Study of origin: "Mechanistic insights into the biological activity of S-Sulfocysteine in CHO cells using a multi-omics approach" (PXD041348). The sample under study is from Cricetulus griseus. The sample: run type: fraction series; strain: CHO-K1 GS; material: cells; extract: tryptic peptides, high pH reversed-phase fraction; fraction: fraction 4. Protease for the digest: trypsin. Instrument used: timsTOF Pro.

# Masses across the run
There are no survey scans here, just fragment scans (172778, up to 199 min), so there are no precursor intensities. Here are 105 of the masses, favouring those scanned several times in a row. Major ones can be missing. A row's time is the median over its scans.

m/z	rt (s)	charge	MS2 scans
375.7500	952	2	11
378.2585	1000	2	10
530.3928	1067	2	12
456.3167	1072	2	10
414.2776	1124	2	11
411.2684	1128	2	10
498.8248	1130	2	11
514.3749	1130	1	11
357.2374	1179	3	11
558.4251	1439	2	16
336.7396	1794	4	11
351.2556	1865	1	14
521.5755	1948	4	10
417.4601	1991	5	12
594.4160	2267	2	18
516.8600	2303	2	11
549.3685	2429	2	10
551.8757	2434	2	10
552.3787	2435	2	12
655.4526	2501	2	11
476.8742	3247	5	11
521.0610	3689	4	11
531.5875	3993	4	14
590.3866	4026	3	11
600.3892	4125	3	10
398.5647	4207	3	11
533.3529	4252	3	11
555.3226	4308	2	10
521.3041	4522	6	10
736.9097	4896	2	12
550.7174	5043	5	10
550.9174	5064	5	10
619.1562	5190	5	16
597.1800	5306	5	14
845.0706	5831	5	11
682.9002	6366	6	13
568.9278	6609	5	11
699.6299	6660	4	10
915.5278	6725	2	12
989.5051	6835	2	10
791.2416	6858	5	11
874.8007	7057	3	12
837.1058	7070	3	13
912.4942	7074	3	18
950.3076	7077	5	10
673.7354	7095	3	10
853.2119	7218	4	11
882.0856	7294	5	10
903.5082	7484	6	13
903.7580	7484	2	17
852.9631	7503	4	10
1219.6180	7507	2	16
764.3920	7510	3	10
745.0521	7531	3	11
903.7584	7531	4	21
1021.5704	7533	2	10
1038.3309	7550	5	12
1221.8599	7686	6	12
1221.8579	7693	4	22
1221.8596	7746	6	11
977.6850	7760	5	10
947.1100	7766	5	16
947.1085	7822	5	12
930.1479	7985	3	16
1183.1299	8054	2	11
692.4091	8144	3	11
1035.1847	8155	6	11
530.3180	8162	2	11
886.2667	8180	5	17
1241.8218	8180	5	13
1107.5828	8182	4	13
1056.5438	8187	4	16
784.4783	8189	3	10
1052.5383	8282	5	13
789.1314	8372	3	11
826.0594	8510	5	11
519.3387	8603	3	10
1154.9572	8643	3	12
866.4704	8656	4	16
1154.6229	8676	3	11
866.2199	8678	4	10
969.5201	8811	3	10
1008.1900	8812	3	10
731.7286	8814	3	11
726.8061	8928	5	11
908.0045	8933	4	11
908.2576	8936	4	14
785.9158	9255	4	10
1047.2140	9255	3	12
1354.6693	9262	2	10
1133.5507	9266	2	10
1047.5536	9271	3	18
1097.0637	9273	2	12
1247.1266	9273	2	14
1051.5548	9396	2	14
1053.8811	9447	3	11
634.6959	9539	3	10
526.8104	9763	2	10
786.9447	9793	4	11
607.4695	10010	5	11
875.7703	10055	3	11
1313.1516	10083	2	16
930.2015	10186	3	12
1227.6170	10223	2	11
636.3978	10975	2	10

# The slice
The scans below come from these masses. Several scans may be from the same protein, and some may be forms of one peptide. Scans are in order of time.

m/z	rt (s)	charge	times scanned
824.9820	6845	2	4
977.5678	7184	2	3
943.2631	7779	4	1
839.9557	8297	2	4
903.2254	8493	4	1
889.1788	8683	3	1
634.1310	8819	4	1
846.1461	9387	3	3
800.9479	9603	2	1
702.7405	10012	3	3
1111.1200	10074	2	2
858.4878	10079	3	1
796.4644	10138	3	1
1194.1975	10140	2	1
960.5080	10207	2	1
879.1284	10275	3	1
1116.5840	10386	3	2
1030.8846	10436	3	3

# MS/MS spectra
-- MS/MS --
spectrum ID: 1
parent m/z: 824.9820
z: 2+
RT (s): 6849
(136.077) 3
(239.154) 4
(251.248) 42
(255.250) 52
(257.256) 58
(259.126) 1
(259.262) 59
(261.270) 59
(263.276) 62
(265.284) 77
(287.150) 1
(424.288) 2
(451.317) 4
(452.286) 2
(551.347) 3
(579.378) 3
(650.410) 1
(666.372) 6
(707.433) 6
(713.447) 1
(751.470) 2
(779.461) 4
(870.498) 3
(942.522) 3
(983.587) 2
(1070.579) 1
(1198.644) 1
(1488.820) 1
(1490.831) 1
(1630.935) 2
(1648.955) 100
Peptide call: (tmtpro)-FVDLYGAQK(tmtpro)
Certainty: 0.90
Runners-up: none
Peak annotations: 1648.955: p, 666.372: b3, 707.433: y4, 779.461: b4, 451.317: y1, 942.522: b5, 870.498: y5, 136.077: Y immonium, 551.347: b2, 579.378: y2, 983.587: y6, 452.286: b1, 424.288: a1, 1070.579: b7, 650.410: y3, 1198.644: b8

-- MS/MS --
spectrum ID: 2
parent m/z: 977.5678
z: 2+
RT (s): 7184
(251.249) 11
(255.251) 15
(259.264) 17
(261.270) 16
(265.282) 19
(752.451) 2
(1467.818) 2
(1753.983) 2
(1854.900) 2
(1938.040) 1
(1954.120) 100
Peptide call: (tmtpro)-GLMGAGIAQVSVDK(tmtpro)
Certainty: 0.60
Runners-up: none
Peak annotations: 1954.120: p, 752.451: y4

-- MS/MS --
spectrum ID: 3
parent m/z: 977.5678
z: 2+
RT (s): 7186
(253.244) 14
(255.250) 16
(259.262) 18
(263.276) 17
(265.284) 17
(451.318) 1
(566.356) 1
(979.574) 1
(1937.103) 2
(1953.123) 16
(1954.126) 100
Peptide call: (tmtpro)-GLMGAGIAQVSVDK(tmtpro)
Certainty: 0.60
Runners-up: none
Peak annotations: 1954.126: p, 451.318: y1, 979.574: y6, 566.356: y2

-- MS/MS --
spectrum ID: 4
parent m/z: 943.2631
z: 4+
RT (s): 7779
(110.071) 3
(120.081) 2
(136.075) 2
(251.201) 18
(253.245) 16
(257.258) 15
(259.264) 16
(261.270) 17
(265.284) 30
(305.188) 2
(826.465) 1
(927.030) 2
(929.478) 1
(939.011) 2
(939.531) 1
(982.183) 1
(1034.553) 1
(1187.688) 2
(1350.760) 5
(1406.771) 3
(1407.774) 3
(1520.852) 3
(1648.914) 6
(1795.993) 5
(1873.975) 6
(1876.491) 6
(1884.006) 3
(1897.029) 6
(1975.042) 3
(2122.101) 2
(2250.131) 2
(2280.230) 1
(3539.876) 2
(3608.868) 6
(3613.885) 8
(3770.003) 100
Peptide call: (tmtpro)-K(tmtpro)YESAYGIQFTPC(cam)QLLLDHANSSSK(tmtpro)
Certainty: 0.90
Runners-up: none
Peak annotations: 3770.003: p, 1873.975: y14, 1897.029: b11, 1648.914: b9, 1350.760: b6, 1795.993: b10, 110.071: H immonium, 1975.042: y15, 1520.852: b8, 1407.774: b7, 136.075: Y immonium, 939.011: p-NH3++++, 1187.688: b5, 2122.101: y16, 120.081: F immonium, 2250.131: y17, 1034.553: y7, 826.465: y5, 982.183: b20+++

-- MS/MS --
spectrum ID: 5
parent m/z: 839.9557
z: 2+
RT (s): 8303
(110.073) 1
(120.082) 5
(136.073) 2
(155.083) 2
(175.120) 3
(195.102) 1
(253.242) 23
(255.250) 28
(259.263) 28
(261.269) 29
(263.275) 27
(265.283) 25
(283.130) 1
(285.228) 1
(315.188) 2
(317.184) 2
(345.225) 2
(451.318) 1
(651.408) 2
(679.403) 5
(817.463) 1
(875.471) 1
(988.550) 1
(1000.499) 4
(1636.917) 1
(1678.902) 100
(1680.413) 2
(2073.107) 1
Peptide call: (tmtpro)-GLGFPPC(cam)LGGPFR
Certainty: 0.60
Runners-up: none
Peak annotations: 1678.902: p, 120.082: F immonium, 679.403: b4, 1000.499: y9, 175.120: y1

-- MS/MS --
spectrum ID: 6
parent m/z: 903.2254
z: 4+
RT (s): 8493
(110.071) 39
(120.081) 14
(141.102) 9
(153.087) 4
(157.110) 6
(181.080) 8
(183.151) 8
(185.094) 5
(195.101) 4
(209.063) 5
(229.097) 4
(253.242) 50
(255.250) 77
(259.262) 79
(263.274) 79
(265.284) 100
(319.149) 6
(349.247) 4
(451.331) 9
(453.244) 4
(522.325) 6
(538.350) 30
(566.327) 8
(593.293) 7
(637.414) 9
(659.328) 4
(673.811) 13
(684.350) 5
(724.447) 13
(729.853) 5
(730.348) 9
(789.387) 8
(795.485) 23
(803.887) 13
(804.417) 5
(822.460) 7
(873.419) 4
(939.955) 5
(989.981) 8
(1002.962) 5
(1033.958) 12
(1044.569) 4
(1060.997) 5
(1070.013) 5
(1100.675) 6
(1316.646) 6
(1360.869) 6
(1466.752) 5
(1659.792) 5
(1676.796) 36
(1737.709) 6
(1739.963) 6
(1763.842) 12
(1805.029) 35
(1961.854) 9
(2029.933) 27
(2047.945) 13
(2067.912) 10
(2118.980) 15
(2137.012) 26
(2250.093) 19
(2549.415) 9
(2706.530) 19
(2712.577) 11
Peptide call: (tmtpro)-VEGMTPEHC(cam)IFASNTSALPINQIASVSK(tmtpro)
Certainty: 0.90
Runners-up: none
Peak annotations: 110.071: H immonium, 1676.796: b12, 538.350: y2, 2137.012: b17, 795.485: y5, 2250.093: b18, 2118.980: b17-H2O, 120.081: F immonium, 724.447: y4, 2047.945: b16-H2O, 1763.842: b13, 637.414: y3, 989.981: b15++, 566.327: int. PINQI, 593.293: b8++, 804.417: b5-H2O, 729.853: b10++, 453.244: int. PINQ, 873.419: b13-H2O++

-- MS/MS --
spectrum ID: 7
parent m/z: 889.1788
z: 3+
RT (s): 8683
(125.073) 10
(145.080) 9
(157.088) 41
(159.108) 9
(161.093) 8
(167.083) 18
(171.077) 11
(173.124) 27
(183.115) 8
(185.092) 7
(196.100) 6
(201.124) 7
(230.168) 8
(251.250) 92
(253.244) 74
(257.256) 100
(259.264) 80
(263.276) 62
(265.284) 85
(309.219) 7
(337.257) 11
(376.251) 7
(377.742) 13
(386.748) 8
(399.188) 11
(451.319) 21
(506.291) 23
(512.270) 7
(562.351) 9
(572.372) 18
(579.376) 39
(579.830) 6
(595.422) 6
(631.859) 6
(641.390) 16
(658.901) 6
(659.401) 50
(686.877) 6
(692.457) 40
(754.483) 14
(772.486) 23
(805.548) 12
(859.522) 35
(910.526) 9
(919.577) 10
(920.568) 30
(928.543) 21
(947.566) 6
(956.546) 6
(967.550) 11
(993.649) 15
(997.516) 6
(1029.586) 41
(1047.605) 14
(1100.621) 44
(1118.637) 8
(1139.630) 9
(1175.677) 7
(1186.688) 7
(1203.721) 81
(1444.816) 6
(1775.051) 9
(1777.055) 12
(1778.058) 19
Peptide call: (tmtpro)-APVSLSSTAGSSLPSVDLLQK(tmtpro)
Certainty: 0.99
Runners-up: none
Peak annotations: 1203.721: y8, 659.401: b4, 1100.621: b9-H2O, 1029.586: b8-H2O, 692.457: y3, 579.376: y2, 859.522: b6, 920.568: y5, 772.486: b5, 451.319: y1, 928.543: b7-H2O, 572.372: b3, 641.390: b4-H2O, 754.483: b5-H2O, 1047.605: b8, 805.548: y4, 399.188: int. PSVD, 562.351: y2-NH3, 1118.637: b9, 1175.677: b10, 1186.688: y8-NH3, 512.270: int. PSVDL, 376.251: b1, 658.901: y9++, 1444.816: b13-H2O

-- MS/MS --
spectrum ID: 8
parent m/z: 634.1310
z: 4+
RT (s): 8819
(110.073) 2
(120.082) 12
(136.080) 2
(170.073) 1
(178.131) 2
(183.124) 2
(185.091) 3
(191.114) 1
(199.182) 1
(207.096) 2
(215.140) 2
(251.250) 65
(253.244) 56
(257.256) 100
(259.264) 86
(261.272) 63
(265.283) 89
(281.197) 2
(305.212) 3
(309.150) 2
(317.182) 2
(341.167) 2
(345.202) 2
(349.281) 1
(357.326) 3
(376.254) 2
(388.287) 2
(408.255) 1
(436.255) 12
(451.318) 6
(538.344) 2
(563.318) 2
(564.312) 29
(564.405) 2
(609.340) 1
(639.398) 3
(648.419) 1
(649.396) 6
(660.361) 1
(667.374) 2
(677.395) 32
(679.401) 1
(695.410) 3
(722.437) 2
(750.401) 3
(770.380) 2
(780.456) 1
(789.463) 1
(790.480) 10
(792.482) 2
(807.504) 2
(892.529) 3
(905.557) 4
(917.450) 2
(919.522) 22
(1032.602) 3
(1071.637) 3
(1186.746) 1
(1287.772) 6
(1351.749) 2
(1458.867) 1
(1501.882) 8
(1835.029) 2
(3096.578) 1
Peptide call: (tmtpro)-MQLLEIITTDK(tmtpro)TSK(tmtpro)
Certainty: 0.99
Runners-up: none
Peak annotations: 677.395: b3, 564.312: b2, 919.522: b5, 436.255: b1, 790.480: b4, 649.396: a3, 1287.772: y6, 451.318: y1, 305.212: whole tag, 639.398: y3, 1032.602: b6, 408.255: a1

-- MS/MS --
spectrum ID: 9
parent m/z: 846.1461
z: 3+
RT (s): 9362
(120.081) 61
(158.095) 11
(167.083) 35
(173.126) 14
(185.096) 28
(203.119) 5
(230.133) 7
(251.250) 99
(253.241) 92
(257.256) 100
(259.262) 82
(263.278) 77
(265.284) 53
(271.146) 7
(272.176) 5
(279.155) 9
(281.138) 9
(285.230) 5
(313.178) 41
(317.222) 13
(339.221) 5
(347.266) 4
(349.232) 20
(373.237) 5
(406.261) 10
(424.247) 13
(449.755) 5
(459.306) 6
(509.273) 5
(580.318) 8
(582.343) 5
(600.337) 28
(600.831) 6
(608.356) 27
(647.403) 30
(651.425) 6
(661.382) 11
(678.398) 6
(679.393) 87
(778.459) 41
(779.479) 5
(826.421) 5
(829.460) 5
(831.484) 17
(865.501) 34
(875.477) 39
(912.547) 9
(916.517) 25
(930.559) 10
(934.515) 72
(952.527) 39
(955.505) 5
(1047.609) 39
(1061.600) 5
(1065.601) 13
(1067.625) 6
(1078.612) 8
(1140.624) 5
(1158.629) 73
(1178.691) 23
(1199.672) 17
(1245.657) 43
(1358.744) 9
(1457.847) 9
Peptide call: (tmtpro)-TTTAVSSILLSPSVFQQTVPR
Certainty: 0.99
Runners-up: none
Peak annotations: 679.393: b4, 1158.629: y10, 934.515: b7-H2O, 120.081: F immonium, 1245.657: y11, 778.459: b5, 1047.609: b8-H2O, 952.527: b7, 875.477: y7, 865.501: b6, 600.337: y5, 608.356: b3, 1178.691: b9, 1065.601: b8, 661.382: b4-H2O, 158.095: y1-NH3, 406.261: b1, 1358.744: y12, 1457.847: b12-H2O, 582.343: y5-H2O, 1140.624: y10-H2O, 272.176: y2

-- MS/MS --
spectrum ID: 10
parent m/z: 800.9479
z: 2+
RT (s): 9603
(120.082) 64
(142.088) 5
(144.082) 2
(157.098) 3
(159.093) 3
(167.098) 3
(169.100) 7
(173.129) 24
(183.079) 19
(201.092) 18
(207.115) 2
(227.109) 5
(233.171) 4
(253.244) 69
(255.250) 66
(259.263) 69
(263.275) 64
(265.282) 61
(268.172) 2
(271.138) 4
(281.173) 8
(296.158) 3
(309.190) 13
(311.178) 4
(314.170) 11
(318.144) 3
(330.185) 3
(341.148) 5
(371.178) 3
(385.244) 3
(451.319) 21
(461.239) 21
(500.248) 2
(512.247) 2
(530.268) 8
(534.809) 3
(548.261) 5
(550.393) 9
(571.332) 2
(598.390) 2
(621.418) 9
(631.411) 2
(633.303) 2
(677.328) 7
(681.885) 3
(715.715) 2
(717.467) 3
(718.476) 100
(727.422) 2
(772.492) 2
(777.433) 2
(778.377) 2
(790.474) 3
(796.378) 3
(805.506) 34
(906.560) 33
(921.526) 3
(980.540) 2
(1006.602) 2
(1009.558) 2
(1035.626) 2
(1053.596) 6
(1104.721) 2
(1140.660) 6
Peptide call: (ac)-ASLFSFTSPAVK(tmtpro)
Certainty: 0.99
Runners-up: none
Peak annotations: 718.476: y4, 120.082: F immonium, 805.506: y5, 906.560: y6, 451.319: y1, 461.239: b4, 183.079: b2-H2O, 314.170: b3, 621.418: y3, 550.393: y2, 530.268: b5-H2O, 677.328: b6-H2O, 1140.660: y8, 548.261: b5, 296.158: b3-H2O, 796.378: b7, 778.377: b7-H2O, 1035.626: y7-H2O

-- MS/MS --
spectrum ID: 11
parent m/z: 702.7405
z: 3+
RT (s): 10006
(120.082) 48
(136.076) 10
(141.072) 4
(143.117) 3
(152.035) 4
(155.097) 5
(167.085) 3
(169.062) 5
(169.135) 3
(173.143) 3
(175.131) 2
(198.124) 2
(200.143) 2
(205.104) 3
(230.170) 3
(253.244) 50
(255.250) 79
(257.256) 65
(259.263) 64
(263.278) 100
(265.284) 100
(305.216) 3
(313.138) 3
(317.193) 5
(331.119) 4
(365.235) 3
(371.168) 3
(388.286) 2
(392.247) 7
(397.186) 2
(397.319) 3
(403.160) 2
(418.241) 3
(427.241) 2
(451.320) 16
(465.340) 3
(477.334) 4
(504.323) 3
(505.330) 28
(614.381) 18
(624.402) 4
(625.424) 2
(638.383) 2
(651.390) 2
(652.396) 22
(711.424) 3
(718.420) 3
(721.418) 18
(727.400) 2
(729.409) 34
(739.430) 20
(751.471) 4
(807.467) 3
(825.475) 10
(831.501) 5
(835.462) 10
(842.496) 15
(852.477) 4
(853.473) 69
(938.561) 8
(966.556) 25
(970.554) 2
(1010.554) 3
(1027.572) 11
Peptide call: (tmtpro)-SIFSNLIGQLDYK(tmtpro)
Certainty: 0.99
Runners-up: none
Peak annotations: 853.473: b5, 120.082: F immonium, 729.409: y3, 505.330: b2, 966.556: b6, 652.396: b3, 739.430: b4, 721.418: b4-H2O, 614.381: y2, 451.320: y1, 842.496: y4, 1027.572: y6, 825.475: a5, 835.462: b5-H2O, 136.076: Y immonium, 938.561: a6, 392.247: b1, 624.402: a3, 477.334: a2, 305.216: whole tag, 1010.554: y6-NH3, 970.554: y5

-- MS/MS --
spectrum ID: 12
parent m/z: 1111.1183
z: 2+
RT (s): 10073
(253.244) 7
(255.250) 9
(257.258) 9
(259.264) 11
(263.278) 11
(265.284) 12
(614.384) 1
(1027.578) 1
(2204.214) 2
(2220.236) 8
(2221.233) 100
Peptide call: (tmtpro)-DSIFSNLIGQLDYK(tmtpro)
Certainty: 0.60
Runners-up: none
Peak annotations: 2221.233: p, 1027.578: y6, 614.384: y2

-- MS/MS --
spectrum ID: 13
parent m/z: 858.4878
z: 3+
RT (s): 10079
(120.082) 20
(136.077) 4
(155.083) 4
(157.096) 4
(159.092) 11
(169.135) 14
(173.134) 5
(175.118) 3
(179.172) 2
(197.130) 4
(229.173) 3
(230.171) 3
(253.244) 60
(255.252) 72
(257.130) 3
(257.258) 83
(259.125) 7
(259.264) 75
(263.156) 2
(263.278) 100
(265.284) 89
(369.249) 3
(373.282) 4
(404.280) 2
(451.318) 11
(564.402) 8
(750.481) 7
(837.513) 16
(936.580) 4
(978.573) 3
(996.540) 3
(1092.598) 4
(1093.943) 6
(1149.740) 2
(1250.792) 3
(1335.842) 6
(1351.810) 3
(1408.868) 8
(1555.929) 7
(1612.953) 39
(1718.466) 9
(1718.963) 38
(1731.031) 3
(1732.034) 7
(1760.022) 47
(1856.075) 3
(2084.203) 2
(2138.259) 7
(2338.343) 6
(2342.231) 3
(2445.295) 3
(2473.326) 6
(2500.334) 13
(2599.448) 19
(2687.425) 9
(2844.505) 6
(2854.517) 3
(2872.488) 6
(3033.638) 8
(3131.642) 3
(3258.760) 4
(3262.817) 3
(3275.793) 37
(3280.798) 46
Peptide call: (tmtpro)-K(tmtpro)LDALTTGFGFPVGAATLAD
Certainty: 0.80
Runners-up: none
Peak annotations: 1760.022: b11, 1612.953: b10, 120.082: F immonium, 1408.868: b8, 1555.929: b9, 1732.034: a11, 1250.792: b6, 978.573: b13++, 2084.203: b15, 1149.740: b5

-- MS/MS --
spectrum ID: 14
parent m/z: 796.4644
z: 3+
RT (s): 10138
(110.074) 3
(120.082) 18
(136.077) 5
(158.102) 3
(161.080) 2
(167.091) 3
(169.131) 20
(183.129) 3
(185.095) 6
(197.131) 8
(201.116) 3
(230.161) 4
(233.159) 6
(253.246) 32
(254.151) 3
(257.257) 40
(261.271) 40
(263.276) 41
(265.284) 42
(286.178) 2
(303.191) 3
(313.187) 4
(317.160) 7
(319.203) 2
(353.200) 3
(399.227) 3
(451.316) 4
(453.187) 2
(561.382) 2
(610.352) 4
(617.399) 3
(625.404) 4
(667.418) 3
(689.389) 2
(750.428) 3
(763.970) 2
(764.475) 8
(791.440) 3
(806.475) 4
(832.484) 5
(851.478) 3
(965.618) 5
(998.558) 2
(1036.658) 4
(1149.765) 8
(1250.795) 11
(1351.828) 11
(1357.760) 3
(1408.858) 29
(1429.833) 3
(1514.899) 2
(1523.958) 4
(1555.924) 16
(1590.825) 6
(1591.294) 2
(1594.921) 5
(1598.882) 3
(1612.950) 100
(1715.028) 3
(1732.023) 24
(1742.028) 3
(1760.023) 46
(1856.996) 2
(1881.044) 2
Peptide call: (tmtpro)-K(tmtpro)LDALTTGFGFPVGAATL
Certainty: 0.99
Runners-up: none
Peak annotations: 1612.950: b10, 1760.023: b11, 1408.858: b8, 1732.023: a11, 120.082: F immonium, 1555.924: b9, 1351.828: b7, 1250.795: b6, 1149.765: b5, 1594.921: b10-H2O, 965.618: b3, 610.352: y7-H2O, 1036.658: b4, 667.418: b7-H2O++, 1742.028: b11-H2O, 617.399: b6-NH3++, 254.151: int. PVG, 998.558: b14-NH3++, 286.178: y3-H2O

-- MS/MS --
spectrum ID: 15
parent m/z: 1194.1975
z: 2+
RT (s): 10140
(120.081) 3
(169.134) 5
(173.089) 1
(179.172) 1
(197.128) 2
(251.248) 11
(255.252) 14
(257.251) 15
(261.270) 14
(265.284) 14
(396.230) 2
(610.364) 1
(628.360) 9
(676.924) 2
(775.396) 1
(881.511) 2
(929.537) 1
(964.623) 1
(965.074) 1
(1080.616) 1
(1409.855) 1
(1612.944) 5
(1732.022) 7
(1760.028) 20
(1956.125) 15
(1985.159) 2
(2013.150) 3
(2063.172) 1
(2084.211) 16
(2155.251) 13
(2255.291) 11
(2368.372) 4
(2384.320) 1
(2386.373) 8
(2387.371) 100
Peptide call: (tmtpro)-K(tmtpro)LDALTTGFGFPVGAATL
Certainty: 0.80
Runners-up: none
Peak annotations: 2387.371: p, 1760.028: b11, 2084.211: b15, 1956.125: b13, 2155.251: b16, 628.360: y7, 1732.022: a11, 1612.944: b10, 2013.150: b14, 120.081: F immonium, 1985.159: a14, 610.364: y7-H2O

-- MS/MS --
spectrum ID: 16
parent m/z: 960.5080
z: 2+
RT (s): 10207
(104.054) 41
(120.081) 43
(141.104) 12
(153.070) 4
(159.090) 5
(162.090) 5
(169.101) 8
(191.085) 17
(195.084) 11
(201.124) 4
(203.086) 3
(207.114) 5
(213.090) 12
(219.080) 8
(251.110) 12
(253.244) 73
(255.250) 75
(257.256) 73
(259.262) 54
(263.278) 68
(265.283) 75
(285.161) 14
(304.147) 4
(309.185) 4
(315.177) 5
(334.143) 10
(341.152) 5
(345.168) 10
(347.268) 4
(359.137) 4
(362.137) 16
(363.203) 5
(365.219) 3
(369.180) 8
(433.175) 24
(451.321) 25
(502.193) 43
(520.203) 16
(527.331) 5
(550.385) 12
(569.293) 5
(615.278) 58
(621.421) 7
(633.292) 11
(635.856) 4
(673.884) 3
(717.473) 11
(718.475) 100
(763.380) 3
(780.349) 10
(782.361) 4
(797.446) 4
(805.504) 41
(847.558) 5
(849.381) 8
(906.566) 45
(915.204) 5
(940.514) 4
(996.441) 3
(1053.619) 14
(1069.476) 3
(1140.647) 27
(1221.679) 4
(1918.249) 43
Compared with scan 10, this peptide measures about 319.12 Da heavier. The peaks in common include scan 10's y1, y2, y3, y4, y5, y6 and y8. Moved by the same mass: that scan's b3 to 633.292 (b6 here), b4 to 780.349 (b7 here).
Peptide call: (ac)-TSMASLFSFTSPAVK(tmtpro)
Certainty: 0.99
Runners-up: none
Peak annotations: 718.475: y4, 615.278: b6-H2O, 906.566: y6, 120.081: F immonium, 502.193: b5-H2O, 805.504: y5, 104.054: M immonium, 1140.647: y8, 451.321: y1, 433.175: b4, 191.085: int. SM-CO, 362.137: b3, 520.203: b5, 1053.619: y7, 213.090: b2-H2O, 550.385: y2, 633.292: b6, 780.349: b7, 334.143: a3, 849.381: b8-H2O, 219.080: int. SM, 621.421: y3, 635.856: y9-NH3++, 201.124: int. SL, 996.441: b9-H2O

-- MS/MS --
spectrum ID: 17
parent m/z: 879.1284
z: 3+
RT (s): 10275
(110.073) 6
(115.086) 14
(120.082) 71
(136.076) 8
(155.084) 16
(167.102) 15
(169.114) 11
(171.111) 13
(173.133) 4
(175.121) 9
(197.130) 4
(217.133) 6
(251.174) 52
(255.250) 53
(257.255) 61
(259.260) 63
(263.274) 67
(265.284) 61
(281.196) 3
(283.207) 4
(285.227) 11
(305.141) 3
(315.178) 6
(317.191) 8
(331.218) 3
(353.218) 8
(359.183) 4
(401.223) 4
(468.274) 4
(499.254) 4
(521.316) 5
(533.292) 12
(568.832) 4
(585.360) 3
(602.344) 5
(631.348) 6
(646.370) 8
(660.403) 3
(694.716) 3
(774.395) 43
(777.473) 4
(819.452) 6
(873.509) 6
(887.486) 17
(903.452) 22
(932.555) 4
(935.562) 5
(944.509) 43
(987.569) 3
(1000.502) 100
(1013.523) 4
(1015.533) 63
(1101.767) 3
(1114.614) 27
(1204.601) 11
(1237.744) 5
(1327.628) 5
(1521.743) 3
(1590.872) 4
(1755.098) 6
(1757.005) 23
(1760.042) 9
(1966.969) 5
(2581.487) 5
Peptide call: (tmtpro)-PAEGDIGAVFGLGFPPC(cam)LGGPFR
Certainty: 0.99
Runners-up: none
Peak annotations: 1000.502: y9, 120.082: F immonium, 1015.533: b8, 944.509: b7, 774.395: b5, 1114.614: b9, 903.452: y8, 887.486: b6, 155.084: int. GP, 533.292: y5, 1204.601: y11, 175.121: y1, 646.370: y6, 315.178: y6-NH3++, 602.344: b3, 1521.743: y14

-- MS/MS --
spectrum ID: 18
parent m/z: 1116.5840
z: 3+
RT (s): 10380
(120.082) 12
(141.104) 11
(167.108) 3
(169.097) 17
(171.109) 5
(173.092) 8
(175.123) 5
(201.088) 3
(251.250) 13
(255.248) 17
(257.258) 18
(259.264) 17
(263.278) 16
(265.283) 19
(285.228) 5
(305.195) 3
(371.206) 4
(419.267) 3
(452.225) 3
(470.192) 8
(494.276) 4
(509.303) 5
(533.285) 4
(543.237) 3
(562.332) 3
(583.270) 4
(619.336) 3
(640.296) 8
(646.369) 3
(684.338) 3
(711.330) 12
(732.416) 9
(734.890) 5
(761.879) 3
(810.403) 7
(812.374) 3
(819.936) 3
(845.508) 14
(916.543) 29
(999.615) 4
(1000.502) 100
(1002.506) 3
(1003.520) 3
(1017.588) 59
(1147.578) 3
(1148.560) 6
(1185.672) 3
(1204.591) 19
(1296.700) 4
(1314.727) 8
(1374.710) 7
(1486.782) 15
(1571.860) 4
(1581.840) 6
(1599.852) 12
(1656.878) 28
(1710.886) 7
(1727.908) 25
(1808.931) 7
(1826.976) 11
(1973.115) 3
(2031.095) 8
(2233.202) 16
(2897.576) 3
Relative to scan 17, the neutral mass is about 712.37 Da heavier. The peaks in common include that scan's y5, y6, y9 and y11. Shifted by that mass: scan 17's b3 to 1314.727 (b10 here), b5 to 1486.782 (b12 here), b6 to 1599.852 (b13 here), b7 to 1656.878 (b14 here), b8 to 1727.908 (b15 here).
Peptide call: (tmtpro)-QEGILATPAEGDIGAVFGLGFPPC(cam)LGGPFR
Certainty: 0.99
Runners-up: none
Peak annotations: 1000.502: y9, 1017.588: b7, 916.543: b6, 1656.878: b14, 1727.908: b15, 1204.591: y11, 169.097: int. PA, 1486.782: b12, 845.508: b5, 1599.852: b13, 120.082: F immonium, 141.104: int. PA-CO, 1826.976: b16, 732.416: b4, 173.092: int. AT, 1314.727: b10, 2031.095: b18, 1374.710: y13, 1710.886: b15-NH3, 1581.840: b13-H2O, 1571.860: a13, 533.285: y5, 583.270: int. PAEGDI, 1296.700: b10-H2O, 452.225: y8++, 619.336: b3, 201.088: int. AE, 646.369: y6, 1147.578: y10, 1185.672: b9

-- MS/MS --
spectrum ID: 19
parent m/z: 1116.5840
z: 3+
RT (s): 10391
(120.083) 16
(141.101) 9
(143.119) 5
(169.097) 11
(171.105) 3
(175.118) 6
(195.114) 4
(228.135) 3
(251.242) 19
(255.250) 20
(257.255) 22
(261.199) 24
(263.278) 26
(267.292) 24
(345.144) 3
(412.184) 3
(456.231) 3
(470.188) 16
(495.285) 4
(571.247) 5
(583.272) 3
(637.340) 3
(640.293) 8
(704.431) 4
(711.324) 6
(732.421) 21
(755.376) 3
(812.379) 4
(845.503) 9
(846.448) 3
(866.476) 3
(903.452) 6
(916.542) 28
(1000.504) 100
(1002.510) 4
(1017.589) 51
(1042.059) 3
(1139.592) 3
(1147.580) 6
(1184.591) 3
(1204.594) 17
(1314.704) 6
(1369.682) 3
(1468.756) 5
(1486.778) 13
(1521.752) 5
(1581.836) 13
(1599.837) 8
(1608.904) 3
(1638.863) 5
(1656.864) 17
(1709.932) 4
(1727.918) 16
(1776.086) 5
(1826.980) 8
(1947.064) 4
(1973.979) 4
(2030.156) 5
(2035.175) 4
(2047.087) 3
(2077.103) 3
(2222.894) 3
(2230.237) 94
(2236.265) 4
Same precursor as scan 18 and at about the same time. Shared peaks include scan 18's b12, b13, b14, b15, b16, y9, y10 and y11.
Peptide call: (tmtpro)-QEGILATPAEGDIGAVFGLGFPPC(cam)LGGPFR
Certainty: 0.99
Runners-up: none
Peak annotations: 1000.504: y9, 1017.589: b7, 916.542: b6, 732.421: b4, 1204.594: y11, 1656.864: b14, 470.188: int. PAEGD, 120.083: F immonium, 1727.918: b15, 1486.778: b12, 1581.836: b13-H2O, 169.097: int. PA, 845.503: b5, 141.101: int. PA-CO, 1599.837: b13, 1826.980: b16, 903.452: y8, 1314.704: b10, 1147.580: y10, 175.118: y1, 1638.863: b14-H2O, 1521.752: y14, 1468.756: b12-H2O, 1709.932: b15-H2O, 195.114: int. PP, 704.431: a4, 228.135: int. GAV, 846.448: y16++, 583.272: int. PAEGDI

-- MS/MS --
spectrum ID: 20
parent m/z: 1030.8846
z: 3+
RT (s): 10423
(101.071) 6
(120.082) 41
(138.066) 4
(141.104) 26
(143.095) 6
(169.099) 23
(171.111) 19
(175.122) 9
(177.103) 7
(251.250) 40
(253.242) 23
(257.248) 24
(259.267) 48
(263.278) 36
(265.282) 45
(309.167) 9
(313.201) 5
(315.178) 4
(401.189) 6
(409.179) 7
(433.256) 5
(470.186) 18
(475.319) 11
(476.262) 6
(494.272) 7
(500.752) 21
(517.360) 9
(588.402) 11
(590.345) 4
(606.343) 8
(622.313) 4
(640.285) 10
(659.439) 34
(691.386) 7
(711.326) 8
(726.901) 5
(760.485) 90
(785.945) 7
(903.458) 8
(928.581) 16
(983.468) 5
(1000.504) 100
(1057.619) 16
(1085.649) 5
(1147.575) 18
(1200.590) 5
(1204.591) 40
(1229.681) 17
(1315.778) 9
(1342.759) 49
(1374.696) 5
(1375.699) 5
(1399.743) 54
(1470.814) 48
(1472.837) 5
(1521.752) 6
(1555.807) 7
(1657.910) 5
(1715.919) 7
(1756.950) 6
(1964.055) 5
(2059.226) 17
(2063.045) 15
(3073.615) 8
Against scan 18, the neutral mass is about 257.10 Da lighter. Recurring here: scan 18's y9, y10, y11 and y13. Moved by the same mass: that scan's b4 to 475.319 (b2 here), b5 to 588.402 (b3 here), b6 to 659.439 (b4 here), b7 to 760.485 (b5 here), b9 to 928.581 (b7 here).
Peptide call: (tmtpro)-GILATPAEGDIGAVFGLGFPPC(cam)LGGPFR
Certainty: 0.99
Runners-up: none
Peak annotations: 1000.504: y9, 760.485: b5, 1342.759: b11, 1470.814: b13, 120.082: F immonium, 1204.591: y11, 659.439: b4, 141.104: int. PA-CO, 169.099: int. PA, 500.752: y9++, 171.111: int. IG, 470.186: int. PAEGD, 1147.575: y10, 1229.681: b10, 1057.619: b8, 928.581: b7, 475.319: b2, 588.402: b3, 175.122: y1, 903.458: y8, 1521.752: y14, 476.262: y4, 983.468: y9-NH3, 1375.699: y13 13C, 1374.696: y13, 315.178: y6-NH3++

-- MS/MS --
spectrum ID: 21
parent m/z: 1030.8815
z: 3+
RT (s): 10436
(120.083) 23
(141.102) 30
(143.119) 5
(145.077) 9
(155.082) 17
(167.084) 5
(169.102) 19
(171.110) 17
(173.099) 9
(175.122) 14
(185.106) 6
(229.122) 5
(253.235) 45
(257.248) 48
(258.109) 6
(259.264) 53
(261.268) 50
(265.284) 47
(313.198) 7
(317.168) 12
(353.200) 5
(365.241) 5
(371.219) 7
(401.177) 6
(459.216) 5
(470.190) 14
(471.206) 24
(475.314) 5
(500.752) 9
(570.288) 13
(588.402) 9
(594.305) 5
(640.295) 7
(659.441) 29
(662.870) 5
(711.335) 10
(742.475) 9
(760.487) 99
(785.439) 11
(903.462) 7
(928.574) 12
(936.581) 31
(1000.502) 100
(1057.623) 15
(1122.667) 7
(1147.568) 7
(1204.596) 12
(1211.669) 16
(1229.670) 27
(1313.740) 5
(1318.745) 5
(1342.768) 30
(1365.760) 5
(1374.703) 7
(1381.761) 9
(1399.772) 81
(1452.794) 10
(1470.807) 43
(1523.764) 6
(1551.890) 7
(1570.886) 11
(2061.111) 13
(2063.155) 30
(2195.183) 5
Same precursor as scan 20 and at about the same time. The peaks in common include that scan's b13, y1, y8, y9, y9++, y10, y11 and y13.
Peptide call: (tmtpro)-GILATPAEGDIGAVFGLGFPPC(cam)LGGPFR
Certainty: 0.99
Runners-up: none
Peak annotations: 1000.502: y9, 760.487: b5, 1399.772: b12, 1470.807: b13, 1342.768: b11, 659.441: b4, 1229.670: b10, 120.083: F immonium, 155.082: int. GP, 1211.669: b10-H2O, 1057.623: b8, 470.190: int. PAEGD, 175.122: y1, 928.574: b7, 1204.596: y11, 1452.794: b13-H2O, 1381.761: b12-H2O, 500.752: y9++, 742.475: b5-H2O, 588.402: b3, 1147.568: y10, 1374.703: y13, 903.462: y8, 1551.890: b14-H2O, 258.109: int. AEG, 475.314: b2

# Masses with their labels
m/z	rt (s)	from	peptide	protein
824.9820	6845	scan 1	(tmtpro)-FVDLYGAQK(tmtpro)	Hadha
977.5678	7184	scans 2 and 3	(tmtpro)-GLMGAGIAQVSVDK(tmtpro) (uncertain)	Hadha, if the peptide is right
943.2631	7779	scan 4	(tmtpro)-K(tmtpro)YESAYGIQFTPC(cam)QLLLDHANSSSK(tmtpro)	Hadha
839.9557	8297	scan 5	(tmtpro)-GLGFPPC(cam)LGGPFR (uncertain)	Hadha, if the peptide is right
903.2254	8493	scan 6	(tmtpro)-VEGMTPEHC(cam)IFASNTSALPINQIASVSK(tmtpro)	Hadha
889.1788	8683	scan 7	(tmtpro)-APVSLSSTAGSSLPSVDLLQK(tmtpro)	5'-(N(7)-methylguanosine 5'-triphospho)-[mRNA] hydrolase (A0A8C2MZY5)
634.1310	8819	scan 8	(tmtpro)-MQLLEIITTDK(tmtpro)TSK(tmtpro)	Hadha
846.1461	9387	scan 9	(tmtpro)-TTTAVSSILLSPSVFQQTVPR	5'-(N(7)-methylguanosine 5'-triphospho)-[mRNA] hydrolase (A0A8C2MZY5)
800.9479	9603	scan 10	(ac)-ASLFSFTSPAVK(tmtpro)	Smad5
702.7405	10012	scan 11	(tmtpro)-SIFSNLIGQLDYK(tmtpro)	Hadha
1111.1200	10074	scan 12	(tmtpro)-DSIFSNLIGQLDYK(tmtpro) (uncertain)	Hadha, if the peptide is right
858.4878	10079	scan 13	(tmtpro)-K(tmtpro)LDALTTGFGFPVGAATLAD (uncertain)	Hadha, if the peptide is right
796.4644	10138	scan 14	(tmtpro)-K(tmtpro)LDALTTGFGFPVGAATL	Hadha
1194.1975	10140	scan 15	(tmtpro)-K(tmtpro)LDALTTGFGFPVGAATL (uncertain)	Hadha, if the peptide is right
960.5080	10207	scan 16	(ac)-TSMASLFSFTSPAVK(tmtpro)	Smad5
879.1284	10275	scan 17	(tmtpro)-PAEGDIGAVFGLGFPPC(cam)LGGPFR	Hadha
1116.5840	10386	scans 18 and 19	(tmtpro)-QEGILATPAEGDIGAVFGLGFPPC(cam)LGGPFR	Hadha
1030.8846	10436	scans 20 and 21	(tmtpro)-GILATPAEGDIGAVFGLGFPPC(cam)LGGPFR	Hadha

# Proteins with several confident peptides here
- Scans 1, 4, 6, 8, 11, 14, 17, 18, 19, 20 and 21: 9 peptides of Trifunctional enzyme subunit alpha, mitochondrial (Hadha, G3GXQ3). These scans cover residues 424-436, 462-489, 506-519, 570-587, 690-728 and 735-759 of its 763 residues. Scans 2, 3, 5, 12, 13 and 15 may belong here too.
- Scans 7 and 9: 2 peptides of 5'-(N(7)-methylguanosine 5'-triphospho)-[mRNA] hydrolase (A0A8C2MZY5). These scans cover residues 396-416 and 513-533 of its 602 residues.
- Scans 10 and 16: 2 peptides of Mothers against decapentaplegic homolog (Smad5, A0A3L7HUR6). These scans cover residues 2-16 of its 465 residues.